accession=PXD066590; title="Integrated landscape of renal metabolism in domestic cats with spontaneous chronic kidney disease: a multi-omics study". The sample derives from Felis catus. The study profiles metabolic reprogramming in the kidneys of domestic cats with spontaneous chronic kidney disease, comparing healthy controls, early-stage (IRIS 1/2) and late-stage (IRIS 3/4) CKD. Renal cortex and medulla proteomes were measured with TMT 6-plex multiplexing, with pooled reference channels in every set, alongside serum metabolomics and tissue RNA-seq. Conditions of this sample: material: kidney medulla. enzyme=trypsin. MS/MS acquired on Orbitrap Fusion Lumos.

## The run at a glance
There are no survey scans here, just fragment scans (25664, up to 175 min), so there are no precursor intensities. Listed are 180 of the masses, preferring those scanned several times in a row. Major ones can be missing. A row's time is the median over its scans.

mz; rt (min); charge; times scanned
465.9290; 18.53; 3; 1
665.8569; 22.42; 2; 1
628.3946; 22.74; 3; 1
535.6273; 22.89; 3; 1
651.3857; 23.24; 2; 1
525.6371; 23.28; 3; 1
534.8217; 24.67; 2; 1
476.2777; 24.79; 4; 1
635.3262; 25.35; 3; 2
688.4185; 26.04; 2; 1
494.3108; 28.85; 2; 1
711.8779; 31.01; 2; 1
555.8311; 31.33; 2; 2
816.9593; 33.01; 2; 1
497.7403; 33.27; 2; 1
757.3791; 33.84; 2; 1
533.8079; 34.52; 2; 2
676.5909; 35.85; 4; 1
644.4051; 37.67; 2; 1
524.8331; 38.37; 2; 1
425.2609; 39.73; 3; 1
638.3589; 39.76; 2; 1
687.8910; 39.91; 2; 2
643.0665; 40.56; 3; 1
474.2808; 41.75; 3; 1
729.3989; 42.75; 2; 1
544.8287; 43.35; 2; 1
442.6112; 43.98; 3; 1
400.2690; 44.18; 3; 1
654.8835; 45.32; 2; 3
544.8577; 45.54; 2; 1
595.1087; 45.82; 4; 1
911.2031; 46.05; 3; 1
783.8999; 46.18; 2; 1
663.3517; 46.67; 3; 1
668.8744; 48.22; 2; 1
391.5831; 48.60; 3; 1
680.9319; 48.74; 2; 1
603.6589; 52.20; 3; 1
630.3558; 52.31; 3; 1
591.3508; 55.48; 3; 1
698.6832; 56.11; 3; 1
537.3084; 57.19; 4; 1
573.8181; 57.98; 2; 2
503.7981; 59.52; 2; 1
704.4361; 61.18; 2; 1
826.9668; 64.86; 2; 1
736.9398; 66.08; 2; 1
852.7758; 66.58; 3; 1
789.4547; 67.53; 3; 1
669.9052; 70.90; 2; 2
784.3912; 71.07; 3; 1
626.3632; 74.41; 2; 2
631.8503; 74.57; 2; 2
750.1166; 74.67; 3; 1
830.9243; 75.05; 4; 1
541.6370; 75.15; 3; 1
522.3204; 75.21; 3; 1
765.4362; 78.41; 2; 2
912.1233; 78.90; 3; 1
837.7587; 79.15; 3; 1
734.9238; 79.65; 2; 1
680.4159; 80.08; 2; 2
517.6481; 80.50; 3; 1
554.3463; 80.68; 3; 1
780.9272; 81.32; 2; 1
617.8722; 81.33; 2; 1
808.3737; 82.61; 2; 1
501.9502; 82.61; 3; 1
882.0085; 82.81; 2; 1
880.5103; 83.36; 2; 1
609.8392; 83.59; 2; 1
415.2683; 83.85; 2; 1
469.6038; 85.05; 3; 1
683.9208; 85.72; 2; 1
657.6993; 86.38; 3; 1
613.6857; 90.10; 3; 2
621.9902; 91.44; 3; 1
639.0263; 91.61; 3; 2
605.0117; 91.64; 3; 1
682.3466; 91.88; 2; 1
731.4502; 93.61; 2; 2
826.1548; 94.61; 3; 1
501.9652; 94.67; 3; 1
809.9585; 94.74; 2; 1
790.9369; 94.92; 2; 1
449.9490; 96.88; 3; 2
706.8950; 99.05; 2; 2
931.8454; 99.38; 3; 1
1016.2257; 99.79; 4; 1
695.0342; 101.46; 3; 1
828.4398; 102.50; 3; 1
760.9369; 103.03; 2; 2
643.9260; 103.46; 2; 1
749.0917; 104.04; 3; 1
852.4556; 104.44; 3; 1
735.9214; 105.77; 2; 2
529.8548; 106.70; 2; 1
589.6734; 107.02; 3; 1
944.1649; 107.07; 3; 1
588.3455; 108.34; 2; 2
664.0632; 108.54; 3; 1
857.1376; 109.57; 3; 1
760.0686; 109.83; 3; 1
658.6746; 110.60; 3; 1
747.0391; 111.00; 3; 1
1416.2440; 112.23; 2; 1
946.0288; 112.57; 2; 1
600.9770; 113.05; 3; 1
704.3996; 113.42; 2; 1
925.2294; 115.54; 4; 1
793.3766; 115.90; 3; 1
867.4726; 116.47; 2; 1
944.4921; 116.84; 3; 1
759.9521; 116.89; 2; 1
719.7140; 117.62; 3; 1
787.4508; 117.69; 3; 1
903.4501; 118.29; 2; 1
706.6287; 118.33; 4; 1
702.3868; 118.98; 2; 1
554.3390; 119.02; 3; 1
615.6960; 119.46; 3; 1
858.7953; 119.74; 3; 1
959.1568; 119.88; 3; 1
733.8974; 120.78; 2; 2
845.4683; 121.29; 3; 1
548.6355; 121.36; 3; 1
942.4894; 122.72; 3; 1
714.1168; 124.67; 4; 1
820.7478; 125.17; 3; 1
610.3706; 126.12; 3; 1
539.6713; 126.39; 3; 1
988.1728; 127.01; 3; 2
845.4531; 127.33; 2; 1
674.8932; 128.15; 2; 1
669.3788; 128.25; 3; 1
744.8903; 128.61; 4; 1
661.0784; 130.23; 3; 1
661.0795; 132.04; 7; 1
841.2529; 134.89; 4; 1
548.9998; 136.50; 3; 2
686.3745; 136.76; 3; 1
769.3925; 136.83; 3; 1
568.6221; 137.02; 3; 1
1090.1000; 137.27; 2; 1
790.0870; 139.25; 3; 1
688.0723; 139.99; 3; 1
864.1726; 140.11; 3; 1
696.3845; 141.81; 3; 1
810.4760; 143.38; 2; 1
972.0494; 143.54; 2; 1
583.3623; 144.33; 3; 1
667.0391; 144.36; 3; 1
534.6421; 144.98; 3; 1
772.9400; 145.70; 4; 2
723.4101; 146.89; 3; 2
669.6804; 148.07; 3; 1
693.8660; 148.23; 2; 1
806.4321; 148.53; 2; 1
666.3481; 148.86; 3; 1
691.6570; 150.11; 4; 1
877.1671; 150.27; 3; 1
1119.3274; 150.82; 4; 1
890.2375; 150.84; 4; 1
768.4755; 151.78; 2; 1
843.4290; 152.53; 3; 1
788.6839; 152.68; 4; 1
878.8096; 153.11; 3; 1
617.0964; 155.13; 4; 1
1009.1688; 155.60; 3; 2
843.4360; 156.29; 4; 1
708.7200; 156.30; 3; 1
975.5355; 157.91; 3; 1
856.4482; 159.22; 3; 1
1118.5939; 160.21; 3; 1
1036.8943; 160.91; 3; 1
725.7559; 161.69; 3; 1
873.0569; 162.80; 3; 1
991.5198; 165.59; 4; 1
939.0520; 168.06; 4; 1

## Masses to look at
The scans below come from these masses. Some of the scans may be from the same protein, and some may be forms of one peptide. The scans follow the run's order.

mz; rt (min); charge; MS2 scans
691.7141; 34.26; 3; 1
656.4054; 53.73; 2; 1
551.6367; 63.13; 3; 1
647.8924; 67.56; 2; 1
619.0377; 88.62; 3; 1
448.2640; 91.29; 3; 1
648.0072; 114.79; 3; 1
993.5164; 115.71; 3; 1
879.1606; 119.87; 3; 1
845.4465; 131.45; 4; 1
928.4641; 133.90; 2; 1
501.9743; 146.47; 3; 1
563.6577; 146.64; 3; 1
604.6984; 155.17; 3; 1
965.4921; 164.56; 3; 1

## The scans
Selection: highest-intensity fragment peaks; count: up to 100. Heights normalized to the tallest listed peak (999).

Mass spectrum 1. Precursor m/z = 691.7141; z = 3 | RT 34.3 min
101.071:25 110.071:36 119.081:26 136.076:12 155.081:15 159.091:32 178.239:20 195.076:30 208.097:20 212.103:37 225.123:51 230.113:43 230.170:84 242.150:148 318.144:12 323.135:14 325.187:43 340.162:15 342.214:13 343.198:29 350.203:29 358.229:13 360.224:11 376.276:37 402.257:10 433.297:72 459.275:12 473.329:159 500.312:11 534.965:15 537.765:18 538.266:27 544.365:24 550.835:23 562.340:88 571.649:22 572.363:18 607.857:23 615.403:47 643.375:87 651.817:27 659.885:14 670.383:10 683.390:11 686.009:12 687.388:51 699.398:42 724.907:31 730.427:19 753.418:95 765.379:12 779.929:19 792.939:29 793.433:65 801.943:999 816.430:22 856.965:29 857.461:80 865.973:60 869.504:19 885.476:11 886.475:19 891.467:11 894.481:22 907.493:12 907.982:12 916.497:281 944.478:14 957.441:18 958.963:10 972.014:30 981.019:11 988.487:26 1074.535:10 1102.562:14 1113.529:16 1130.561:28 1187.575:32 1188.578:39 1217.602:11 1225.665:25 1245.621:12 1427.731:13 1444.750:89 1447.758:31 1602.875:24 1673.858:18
Assigned peaks:
y1: 376.276
y2: 473.329
y3: 544.365
y4: 615.403
y5: 730.427
y7++: 500.312
y8++: 550.835
y9++: 607.857
y10++: 643.375
y11++: 724.907
y12++: 753.418
y13: 1602.875
y13++: 801.943
y14++: 865.973
y15++: 916.497
b2: 242.150
b3: 343.198
y6-NH3: 869.504
y13-H2O++: 792.939
y13-NH3++: 793.433
y14-H2O++: 856.965
y14-NH3++: 857.461
y15-H2O++: 907.493
y15-NH3++: 907.982
y16-NH3++: 972.014
b2-NH3: 225.123
b3-H2O: 325.187
int. PG: 155.081
int. QT-H2O: 212.103
int. QT: 230.113
int. PGY: 318.144
Imm-Q: 101.071
Imm-Y: 136.076
cleaved tag: 230.170
Ranking:
  IQTQPGYANTLRDAAPK(+229.16) 0.99
From: Solute carrier family 25 member 3 (SLC25A3, A0ABI7Z7D7)

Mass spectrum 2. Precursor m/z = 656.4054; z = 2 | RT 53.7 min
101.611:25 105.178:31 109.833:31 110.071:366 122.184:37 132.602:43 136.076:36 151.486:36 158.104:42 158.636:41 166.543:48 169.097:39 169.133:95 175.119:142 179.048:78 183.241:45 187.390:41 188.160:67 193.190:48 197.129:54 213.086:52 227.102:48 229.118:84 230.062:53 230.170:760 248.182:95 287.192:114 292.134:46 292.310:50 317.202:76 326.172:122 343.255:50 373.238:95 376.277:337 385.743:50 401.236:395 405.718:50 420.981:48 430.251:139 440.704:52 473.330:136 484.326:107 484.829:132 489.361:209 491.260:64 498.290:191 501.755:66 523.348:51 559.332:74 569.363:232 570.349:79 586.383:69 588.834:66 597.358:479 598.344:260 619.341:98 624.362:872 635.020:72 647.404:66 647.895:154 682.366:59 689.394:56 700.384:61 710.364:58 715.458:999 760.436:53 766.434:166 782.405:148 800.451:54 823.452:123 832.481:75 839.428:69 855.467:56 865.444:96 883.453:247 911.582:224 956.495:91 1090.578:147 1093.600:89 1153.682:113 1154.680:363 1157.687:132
Assigned peaks:
y1: 376.277
y2: 489.361
y4: 715.458
y6: 911.582
b1: 287.192
b2: 401.236
b3: 498.290
b4: 597.358
b6: 823.452
a2: 373.238
a4: 569.363
precursor-H2O++: 647.404
precursor-NH3++: 647.895
int. VPE: 326.172
cleaved tag: 230.170
Ranking:
  (+229.16)-GNPVPELK(+229.16) 0.99
From: Intercellular adhesion molecule 1 (ICAM1, A0ABI7Z913)

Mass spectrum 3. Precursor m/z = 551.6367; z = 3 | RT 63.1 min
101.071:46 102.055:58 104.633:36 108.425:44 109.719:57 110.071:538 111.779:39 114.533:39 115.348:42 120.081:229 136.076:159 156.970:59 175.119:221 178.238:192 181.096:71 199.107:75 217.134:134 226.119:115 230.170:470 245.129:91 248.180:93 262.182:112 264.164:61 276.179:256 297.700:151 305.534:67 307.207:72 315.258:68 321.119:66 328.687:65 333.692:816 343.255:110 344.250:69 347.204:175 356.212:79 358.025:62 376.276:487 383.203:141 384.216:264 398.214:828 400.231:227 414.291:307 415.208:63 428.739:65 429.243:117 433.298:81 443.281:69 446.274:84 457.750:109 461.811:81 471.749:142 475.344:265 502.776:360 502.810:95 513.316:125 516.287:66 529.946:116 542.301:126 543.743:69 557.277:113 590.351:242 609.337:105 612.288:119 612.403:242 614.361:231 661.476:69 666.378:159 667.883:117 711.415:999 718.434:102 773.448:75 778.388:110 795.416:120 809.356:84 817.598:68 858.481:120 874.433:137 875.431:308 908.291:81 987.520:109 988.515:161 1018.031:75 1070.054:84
Assigned peaks:
y1: 175.119
y3: 400.231
y4: 513.316
y5: 614.361
y6: 711.415
y6++: 356.212
y7: 858.481
y8: 987.520
b1: 343.255
b2: 414.291
b3++: 276.179
b4: 666.378
b4++: 333.692
b5: 795.416
b5++: 398.214
b6++: 471.749
y3-NH3: 383.203
y6-H2O++: 347.204
a1: 315.258
int. PT-H2O: 181.096
int. PT: 199.107
int. FP-CO: 217.134
int. PQ: 226.119
int. FP: 245.129
Imm-Q: 101.071
Imm-E: 102.055
Imm-H: 110.071
Imm-F: 120.081
cleaved tag: 230.170
Ranking:
  (+229.16)-LAHDEFPTLPQR 0.99
From: Spectrin alpha, erythrocytic 1 (SPTA1, A0ABI7X200)

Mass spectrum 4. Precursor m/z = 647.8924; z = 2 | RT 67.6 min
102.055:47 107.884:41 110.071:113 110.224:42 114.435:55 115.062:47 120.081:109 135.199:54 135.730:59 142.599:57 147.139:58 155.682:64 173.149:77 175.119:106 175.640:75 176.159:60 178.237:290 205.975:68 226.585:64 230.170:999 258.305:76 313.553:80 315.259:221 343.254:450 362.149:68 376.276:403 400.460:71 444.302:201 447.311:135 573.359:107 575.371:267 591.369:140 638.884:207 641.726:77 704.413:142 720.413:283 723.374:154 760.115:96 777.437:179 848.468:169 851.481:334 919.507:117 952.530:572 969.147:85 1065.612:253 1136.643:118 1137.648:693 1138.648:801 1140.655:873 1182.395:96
Assigned peaks:
y1: 376.276
y2: 447.311
y4: 575.371
y5: 704.413
y6: 851.481
y7: 952.530
b1: 343.254
b2: 444.302
b3: 591.369
b4: 720.413
b5: 777.437
b6: 848.468
b7: 919.507
b3-H2O: 573.359
a1: 315.259
precursor-H2O++: 638.884
Imm-E: 102.055
Imm-F: 120.081
cleaved tag: 230.170
Ranking:
  (+229.16)-LTFEGAAK(+229.16) 0.99
From: CENP-V/GFA domain-containing protein (A0ABI7ZC45)

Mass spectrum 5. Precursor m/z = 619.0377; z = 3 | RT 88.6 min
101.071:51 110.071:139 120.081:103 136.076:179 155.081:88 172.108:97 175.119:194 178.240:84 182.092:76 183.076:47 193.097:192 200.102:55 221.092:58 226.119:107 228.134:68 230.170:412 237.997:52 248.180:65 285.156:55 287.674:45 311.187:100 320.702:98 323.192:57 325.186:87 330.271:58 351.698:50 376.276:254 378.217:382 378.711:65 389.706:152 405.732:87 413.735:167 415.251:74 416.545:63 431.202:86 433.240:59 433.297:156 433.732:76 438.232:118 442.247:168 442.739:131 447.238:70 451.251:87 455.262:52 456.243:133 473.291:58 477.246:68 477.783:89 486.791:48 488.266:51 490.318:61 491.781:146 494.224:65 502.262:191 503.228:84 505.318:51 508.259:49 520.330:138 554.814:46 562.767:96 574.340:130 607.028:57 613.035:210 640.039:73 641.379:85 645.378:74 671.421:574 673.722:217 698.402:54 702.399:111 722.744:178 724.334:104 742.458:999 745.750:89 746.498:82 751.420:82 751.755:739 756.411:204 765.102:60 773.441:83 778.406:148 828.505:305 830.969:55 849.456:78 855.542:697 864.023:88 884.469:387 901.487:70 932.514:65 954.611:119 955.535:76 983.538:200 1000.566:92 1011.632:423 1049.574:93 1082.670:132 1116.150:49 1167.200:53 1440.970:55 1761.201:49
Assigned peaks:
y1: 175.119
y6: 671.421
y7: 742.458
y8: 855.542
y9: 954.611
y10: 1011.632
y11: 1082.670
y14++: 828.505
y15++: 864.023
b2: 200.102
b5: 773.441
b7: 901.487
b7++: 451.251
b8: 1000.566
b2-H2O: 182.092
b2-NH3: 183.076
b4-NH3: 641.379
b4-H2O++: 320.702
b5-NH3: 756.411
b5-H2O++: 378.217
b5-NH3++: 378.711
b6-H2O++: 413.735
b7-NH3: 884.469
b7-H2O++: 442.247
b7-NH3++: 442.739
b8-NH3: 983.538
b8-H2O++: 491.781
a1: 101.071
a2: 172.108
precursor-H2O+++: 613.035
int. LN: 228.134
int. GLN: 285.156
int. K(+229.16)D: 473.291
int. TK(+229.16)D: 574.340
int. ATK(+229.16)D: 645.378
cleaved tag: 230.170
Ranking:
  QATK(+229.16)DAGVIAGLNVLR 0.99
From: Heat shock protein family A (Hsp70) member 1B (LOC105260573, A0ABI7Y0D6)

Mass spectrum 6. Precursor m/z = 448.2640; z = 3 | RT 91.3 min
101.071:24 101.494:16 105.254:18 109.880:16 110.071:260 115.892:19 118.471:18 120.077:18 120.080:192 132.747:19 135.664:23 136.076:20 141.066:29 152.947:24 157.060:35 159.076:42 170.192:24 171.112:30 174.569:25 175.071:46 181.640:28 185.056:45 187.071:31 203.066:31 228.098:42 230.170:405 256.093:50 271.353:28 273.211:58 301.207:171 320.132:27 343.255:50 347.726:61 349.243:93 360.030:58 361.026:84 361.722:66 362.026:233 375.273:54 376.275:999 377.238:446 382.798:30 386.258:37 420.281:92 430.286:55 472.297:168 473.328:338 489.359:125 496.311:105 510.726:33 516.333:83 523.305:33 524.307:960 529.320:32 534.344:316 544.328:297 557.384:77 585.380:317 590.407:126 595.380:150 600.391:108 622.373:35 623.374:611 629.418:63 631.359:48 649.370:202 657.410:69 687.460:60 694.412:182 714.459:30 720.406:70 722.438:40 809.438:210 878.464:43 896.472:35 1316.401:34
Assigned peaks:
y1: 376.275
y3: 534.344
y4: 649.370
y5: 720.406
b1: 377.238
b2: 524.307
b3: 623.374
b4: 694.412
b5: 809.438
b6: 896.472
y2-NH3: 430.286
y3-H2O: 516.333
y4-H2O: 631.359
b6-H2O: 878.464
a1: 349.243
a2: 496.311
a3: 595.380
int. SA-H2O: 141.066
int. SA: 159.076
int. VA: 171.112
int. DS-CO: 175.071
int. DS-H2O: 185.056
int. AD: 187.071
int. DS: 203.066
Imm-F: 120.080
cleaved tag: 230.170
Ranking:
  (+229.16)-FFVADSAK(+229.16) 0.99
From: Succinate--CoA ligase [GDP-forming] subunit beta, mitochondrial (SUCLG2, A0ABI7W7C0)

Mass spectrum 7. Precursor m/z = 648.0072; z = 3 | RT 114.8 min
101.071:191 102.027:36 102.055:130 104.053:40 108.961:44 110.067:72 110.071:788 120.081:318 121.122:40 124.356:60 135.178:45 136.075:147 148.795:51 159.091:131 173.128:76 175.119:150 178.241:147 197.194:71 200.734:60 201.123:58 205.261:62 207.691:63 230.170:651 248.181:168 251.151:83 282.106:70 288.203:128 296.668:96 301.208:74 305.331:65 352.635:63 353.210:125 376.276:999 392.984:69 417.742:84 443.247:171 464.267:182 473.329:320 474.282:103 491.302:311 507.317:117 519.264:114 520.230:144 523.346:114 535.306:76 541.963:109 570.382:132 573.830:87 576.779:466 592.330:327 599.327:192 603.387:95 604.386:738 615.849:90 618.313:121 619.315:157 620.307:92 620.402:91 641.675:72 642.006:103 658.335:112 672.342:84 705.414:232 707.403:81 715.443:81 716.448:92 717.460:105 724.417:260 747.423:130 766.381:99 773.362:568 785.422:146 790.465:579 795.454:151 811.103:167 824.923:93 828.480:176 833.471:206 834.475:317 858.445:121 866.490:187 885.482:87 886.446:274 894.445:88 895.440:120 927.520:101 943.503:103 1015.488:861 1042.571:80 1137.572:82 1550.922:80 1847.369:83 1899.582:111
Assigned peaks:
y1: 376.276
y2: 491.302
y3: 604.386
y4: 790.465
y5: 927.520
y5++: 464.267
b4: 658.335
b5: 773.362
b6: 886.446
b7: 1015.488
b8++: 576.779
precursor-H2O+++: 642.006
Imm-E: 102.055
Imm-H: 110.071
Imm-W: 159.091
cleaved tag: 230.170
Ranking:
  (+229.16)-NNAEDLEHWLDK(+229.16) 0.99
From: Spectrin alpha, erythrocytic 1 (SPTA1, A0ABI7X200)

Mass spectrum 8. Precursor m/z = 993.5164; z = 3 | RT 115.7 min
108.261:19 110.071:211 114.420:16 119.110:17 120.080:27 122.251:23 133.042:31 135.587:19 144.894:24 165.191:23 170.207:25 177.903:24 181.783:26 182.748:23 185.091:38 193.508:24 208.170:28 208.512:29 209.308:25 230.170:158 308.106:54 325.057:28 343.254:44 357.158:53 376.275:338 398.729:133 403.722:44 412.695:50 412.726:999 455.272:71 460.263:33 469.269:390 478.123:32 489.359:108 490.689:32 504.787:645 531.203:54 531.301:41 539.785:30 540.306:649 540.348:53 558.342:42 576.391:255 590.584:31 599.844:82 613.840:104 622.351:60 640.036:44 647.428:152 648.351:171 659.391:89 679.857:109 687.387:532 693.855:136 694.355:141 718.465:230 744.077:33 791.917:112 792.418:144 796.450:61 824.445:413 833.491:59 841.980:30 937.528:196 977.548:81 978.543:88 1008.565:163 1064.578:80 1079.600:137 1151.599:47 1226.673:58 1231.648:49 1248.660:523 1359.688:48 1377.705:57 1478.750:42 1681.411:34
Assigned peaks: -
Ranking: unknown
Seems to contain ions of: (+229.16)-LASGEHIAAFC(+57.02)LTEPSSGSDAASIK(+229.16) [z=3] - y1 376.275, y2 489.359, b4 558.342, y3 576.391, y4 647.428, b5 687.387, y5 718.465, b6 824.445, y6 833.491, b7 937.528, y8 977.548, b8 1008.565, y9 1064.578, b9 1079.600, b10 1226.673, y11 1248.660, y12 1377.705, y13 1478.750

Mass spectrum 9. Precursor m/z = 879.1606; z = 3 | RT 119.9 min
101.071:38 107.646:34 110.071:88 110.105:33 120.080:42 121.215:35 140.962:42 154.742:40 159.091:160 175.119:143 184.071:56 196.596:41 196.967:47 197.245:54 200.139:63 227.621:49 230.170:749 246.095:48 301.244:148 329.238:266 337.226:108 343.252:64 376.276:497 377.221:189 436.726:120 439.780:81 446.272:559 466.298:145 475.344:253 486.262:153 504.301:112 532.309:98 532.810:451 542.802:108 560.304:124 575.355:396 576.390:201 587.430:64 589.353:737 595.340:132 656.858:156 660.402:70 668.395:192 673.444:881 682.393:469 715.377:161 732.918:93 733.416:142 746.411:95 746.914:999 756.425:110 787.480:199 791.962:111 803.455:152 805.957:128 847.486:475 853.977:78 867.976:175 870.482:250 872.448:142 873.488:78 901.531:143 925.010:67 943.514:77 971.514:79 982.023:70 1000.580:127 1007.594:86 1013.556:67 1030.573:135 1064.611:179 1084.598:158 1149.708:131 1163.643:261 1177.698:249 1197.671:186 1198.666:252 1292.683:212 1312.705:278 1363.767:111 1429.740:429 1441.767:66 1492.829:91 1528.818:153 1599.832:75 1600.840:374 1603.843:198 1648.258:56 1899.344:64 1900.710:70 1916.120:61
Assigned peaks:
y1: 376.276
y2: 475.344
y3: 576.390
y4: 673.444
y4++: 337.226
y6: 901.531
y7: 1030.573
b1: 587.430
b4++: 439.780
b5: 1007.594
b5++: 504.301
b6: 1064.611
b6++: 532.810
b7: 1177.698
b7++: 589.353
b8: 1363.767
b8++: 682.393
b9: 1492.829
b9++: 746.914
b10++: 803.455
b11++: 867.976
b13++: 982.023
y7-NH3: 1013.556
a7: 1149.708
precursor-NH3+++: 873.488
Imm-F: 120.080
Imm-W: 159.091
cleaved tag: 230.170
Ranking:
  (+229.16)-K(+229.16)GFSEGLWEIENNPTVK(+229.16) 0.99
From: PWWP domain-containing protein (HDGF, A0ABI7X3L9)

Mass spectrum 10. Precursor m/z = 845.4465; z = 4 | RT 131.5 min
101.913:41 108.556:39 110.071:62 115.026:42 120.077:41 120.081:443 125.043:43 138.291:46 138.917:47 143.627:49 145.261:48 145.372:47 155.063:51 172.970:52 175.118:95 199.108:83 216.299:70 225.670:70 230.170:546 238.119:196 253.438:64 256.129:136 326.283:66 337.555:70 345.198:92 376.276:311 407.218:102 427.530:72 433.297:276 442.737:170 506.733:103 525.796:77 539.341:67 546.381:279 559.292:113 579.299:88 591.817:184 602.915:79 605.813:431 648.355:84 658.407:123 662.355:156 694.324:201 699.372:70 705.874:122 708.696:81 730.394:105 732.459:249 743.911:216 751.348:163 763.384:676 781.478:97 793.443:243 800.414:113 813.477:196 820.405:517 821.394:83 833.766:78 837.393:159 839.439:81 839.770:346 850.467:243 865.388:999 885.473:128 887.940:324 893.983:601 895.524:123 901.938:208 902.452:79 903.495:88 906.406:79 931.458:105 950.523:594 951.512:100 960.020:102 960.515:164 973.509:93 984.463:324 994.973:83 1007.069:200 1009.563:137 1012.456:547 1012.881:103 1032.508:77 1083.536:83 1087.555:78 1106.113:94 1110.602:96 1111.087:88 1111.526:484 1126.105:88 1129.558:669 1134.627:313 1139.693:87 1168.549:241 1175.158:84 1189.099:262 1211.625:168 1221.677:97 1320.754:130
Assigned peaks: -
Ranking: none found

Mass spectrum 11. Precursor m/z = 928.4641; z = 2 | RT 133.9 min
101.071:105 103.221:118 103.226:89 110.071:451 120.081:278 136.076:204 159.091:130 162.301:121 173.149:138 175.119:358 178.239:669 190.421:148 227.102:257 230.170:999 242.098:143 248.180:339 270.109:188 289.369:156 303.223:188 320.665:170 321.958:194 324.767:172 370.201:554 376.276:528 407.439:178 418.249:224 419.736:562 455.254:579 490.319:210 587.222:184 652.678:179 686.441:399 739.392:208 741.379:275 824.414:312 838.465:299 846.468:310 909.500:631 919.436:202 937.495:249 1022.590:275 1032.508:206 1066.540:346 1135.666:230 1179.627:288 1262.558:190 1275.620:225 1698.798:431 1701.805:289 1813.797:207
Assigned peaks:
y1: 175.119
y8: 919.436
y9: 1032.508
y11: 1275.620
b2: 418.249
b5: 824.414
b6: 937.495
b7: 1066.540
b8: 1179.627
a1: 303.223
a6: 909.500
Imm-Y: 136.076
Imm-W: 159.091
cleaved tag: 230.170
Ranking:
  (+229.16)-TSYGWIEIVGC(+57.02)ADR 0.99
From: Glycine--tRNA ligase (A0ABI7YAH7)

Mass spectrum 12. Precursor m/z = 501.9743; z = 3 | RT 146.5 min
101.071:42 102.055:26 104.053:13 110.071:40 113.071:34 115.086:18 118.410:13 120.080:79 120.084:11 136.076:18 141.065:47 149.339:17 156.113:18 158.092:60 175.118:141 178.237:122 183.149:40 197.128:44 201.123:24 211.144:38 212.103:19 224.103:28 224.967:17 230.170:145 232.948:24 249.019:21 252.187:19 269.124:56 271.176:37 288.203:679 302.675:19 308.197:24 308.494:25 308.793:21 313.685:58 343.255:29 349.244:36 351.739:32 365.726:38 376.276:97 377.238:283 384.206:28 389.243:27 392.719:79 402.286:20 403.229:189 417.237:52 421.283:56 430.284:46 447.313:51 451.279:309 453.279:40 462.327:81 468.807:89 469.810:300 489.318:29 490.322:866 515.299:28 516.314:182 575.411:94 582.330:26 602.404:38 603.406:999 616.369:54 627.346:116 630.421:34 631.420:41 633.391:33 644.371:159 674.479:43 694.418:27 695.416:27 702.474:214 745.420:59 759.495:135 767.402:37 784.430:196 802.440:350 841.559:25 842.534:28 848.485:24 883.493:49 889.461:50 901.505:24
Assigned peaks:
y1: 175.118
y2: 288.203
y3: 403.229
y4: 516.314
y5: 644.371
y6: 745.420
y7: 802.440
y8: 901.505
b1: 377.238
b2: 490.322
b3: 603.406
b4: 702.474
b5: 759.495
y1-NH3: 158.092
y2-NH3: 271.176
y5-NH3: 627.346
y5-H2O++: 313.685
y7-H2O: 784.430
y7-H2O++: 392.719
y8-H2O: 883.493
b6-H2O: 842.534
a1: 349.244
a2: 462.327
a3: 575.411
a4: 674.479
Imm-Q: 101.071
Imm-F: 120.080
cleaved tag: 230.170
Ranking:
  (+229.16)-FLLVGTQIDLR 0.99
From: Cell division control protein 42 homolog (CDC42, A0ABI8AKJ9)

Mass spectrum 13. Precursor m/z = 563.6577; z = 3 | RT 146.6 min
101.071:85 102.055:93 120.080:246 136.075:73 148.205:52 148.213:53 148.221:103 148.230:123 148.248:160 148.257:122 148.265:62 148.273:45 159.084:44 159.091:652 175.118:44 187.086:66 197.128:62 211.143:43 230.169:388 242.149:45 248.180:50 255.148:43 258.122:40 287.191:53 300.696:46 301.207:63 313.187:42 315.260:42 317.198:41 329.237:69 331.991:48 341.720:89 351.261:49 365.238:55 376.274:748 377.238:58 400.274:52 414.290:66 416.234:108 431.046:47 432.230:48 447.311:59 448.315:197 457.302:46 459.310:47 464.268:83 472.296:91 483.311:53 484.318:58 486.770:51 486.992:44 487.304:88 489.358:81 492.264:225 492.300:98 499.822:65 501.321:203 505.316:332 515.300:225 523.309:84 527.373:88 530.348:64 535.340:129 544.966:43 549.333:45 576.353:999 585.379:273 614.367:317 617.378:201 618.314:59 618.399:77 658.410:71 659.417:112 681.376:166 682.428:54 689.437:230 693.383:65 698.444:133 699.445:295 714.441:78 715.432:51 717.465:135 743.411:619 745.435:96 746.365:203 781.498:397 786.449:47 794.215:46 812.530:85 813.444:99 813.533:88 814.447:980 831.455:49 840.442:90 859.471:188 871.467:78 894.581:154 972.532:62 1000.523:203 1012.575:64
Assigned peaks:
y1: 376.274
y2: 505.316
y3: 576.353
y4: 689.437
b1: 301.207
b2: 416.234
b3: 515.300
b4: 614.367
b5: 743.411
b6: 814.447
b7: 1000.523
a3: 487.304
a6: 786.449
a7: 972.532
int. AW: 258.122
Imm-E: 102.055
Imm-W: 159.091
cleaved tag: 230.169
Ranking:
  (+229.16)-ADVVEAWIAEK(+229.16) 0.99
From: Spectrin alpha, erythrocytic 1 (SPTA1, A0ABI7X200)

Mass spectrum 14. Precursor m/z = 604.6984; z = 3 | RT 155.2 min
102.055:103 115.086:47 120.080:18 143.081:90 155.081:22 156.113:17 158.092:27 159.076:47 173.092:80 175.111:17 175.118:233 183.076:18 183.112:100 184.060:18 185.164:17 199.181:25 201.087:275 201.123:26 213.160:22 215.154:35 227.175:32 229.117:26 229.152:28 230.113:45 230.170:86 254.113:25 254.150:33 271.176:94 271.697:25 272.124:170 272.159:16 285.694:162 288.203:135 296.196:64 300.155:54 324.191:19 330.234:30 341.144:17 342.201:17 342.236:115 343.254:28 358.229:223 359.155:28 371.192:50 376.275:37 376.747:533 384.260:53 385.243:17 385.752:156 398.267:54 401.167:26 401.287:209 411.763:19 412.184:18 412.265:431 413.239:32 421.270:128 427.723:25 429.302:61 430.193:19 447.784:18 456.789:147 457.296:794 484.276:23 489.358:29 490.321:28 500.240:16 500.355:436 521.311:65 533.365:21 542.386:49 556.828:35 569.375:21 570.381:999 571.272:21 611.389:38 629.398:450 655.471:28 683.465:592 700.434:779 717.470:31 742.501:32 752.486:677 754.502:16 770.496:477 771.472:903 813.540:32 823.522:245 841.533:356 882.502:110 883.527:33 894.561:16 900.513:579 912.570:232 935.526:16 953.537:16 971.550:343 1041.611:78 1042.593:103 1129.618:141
Assigned peaks:
y1: 175.118
y2: 288.203
y3: 401.287
y4: 500.355
y5: 629.398
y6: 700.434
y7: 771.472
y8: 900.513
y9: 971.550
y10: 1042.593
y11: 1129.618
b1: 358.229
b2: 457.296
b3: 570.381
b4: 683.465
b5: 770.496
b6: 841.533
b7: 912.570
b8: 1041.611
y1-NH3: 158.092
y2-NH3: 271.176
y3-NH3: 384.260
y5-H2O: 611.389
y8-H2O: 882.502
y9-H2O: 953.537
b5-H2O: 752.486
b6-H2O: 823.522
b7-H2O: 894.561
a1: 330.234
a2: 429.302
a3: 542.386
a4: 655.471
a5: 742.501
a6: 813.540
int. AA-CO: 115.086
int. AA: 143.081
int. SA: 159.076
int. AE-CO: 173.092
int. AE-H2O: 183.076
int. LS-H2O: 183.112
int. VL-CO: 185.164
int. LL-CO: 199.181
int. AE: 201.087
int. LS: 201.123
int. VL: 213.160
int. LL: 227.175
int. EV: 229.117
int. SAA: 230.113
int. AAE-H2O: 254.113
int. LSA-H2O: 254.150
int. AAE: 272.124
int. LSA: 272.159
int. AEV: 300.155
int. EVI-H2O: 324.191
int. EVI: 342.201
int. SAAE: 359.155
int. AAEV: 371.192
int. LLSA: 385.243
int. EAAE: 401.167
int. AEVI: 413.239
Imm-E: 102.055
cleaved tag: 230.170
Ranking:
  (+229.16)-QVLLSAAEAAEVILR 0.99
From: T-complex protein 1 subunit beta (CCT2, A0ABI7WXP9)

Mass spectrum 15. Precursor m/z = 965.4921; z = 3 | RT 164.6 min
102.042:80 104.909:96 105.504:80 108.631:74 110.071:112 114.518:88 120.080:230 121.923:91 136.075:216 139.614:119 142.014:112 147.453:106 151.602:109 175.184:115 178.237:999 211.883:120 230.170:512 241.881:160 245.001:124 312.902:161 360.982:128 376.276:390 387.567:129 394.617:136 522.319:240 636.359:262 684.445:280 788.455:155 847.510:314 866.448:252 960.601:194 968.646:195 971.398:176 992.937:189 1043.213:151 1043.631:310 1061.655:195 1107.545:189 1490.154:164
Assigned peaks:
y1: 376.276
y3: 636.359
y5: 866.448
b4: 684.445
b5: 847.510
b6: 960.601
b7: 1061.655
b7-H2O: 1043.631
Imm-Y: 136.075
cleaved tag: 230.170
Ranking:
  (+229.16)-LVLEYLTIC(+57.02)EEC(+57.02)YITEMEK(+229.16) 0.90
From: Glycine--tRNA ligase (A0ABI7YAH7)

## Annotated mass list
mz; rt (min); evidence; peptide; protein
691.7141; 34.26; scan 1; IQTQPGYANTLRDAAPK(+229.16); SLC25A3
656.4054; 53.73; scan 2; (+229.16)-GNPVPELK(+229.16); ICAM1
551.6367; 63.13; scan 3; (+229.16)-LAHDEFPTLPQR; SPTA1
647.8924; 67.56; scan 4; (+229.16)-LTFEGAAK(+229.16); CENP-V/GFA domain-containing protein (A0ABI7ZC45)
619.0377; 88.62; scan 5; QATK(+229.16)DAGVIAGLNVLR; Heat shock protein family A (Hsp70) member 1B (A0ABI7Y0D6)
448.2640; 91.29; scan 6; (+229.16)-FFVADSAK(+229.16); SUCLG2
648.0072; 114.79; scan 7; (+229.16)-NNAEDLEHWLDK(+229.16); SPTA1
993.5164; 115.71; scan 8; unknown; -
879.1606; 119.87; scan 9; (+229.16)-K(+229.16)GFSEGLWEIENNPTVK(+229.16); HDGF
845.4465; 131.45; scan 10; unknown; -
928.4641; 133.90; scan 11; (+229.16)-TSYGWIEIVGC(+57.02)ADR; Glycine--tRNA ligase (A0ABI7YAH7)
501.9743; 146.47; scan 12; (+229.16)-FLLVGTQIDLR; CDC42
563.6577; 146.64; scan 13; (+229.16)-ADVVEAWIAEK(+229.16); SPTA1
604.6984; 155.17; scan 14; (+229.16)-QVLLSAAEAAEVILR; CCT2
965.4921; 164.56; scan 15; (+229.16)-LVLEYLTIC(+57.02)EEC(+57.02)YITEMEK(+229.16); Glycine--tRNA ligase (A0ABI7YAH7)

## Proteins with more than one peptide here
- Scans 3, 7 and 13: 3 peptides of Spectrin alpha, erythrocytic 1 (SPTA1, A0ABI7X200). These scans cover residues 685-696, 1053-1064 and 1954-1964 of its 2436 residues.
- Scans 11 and 15: 2 peptides of Glycine--tRNA ligase (A0ABI7YAH7). These scans cover residues 559-572 and 622-640 of its 847 residues.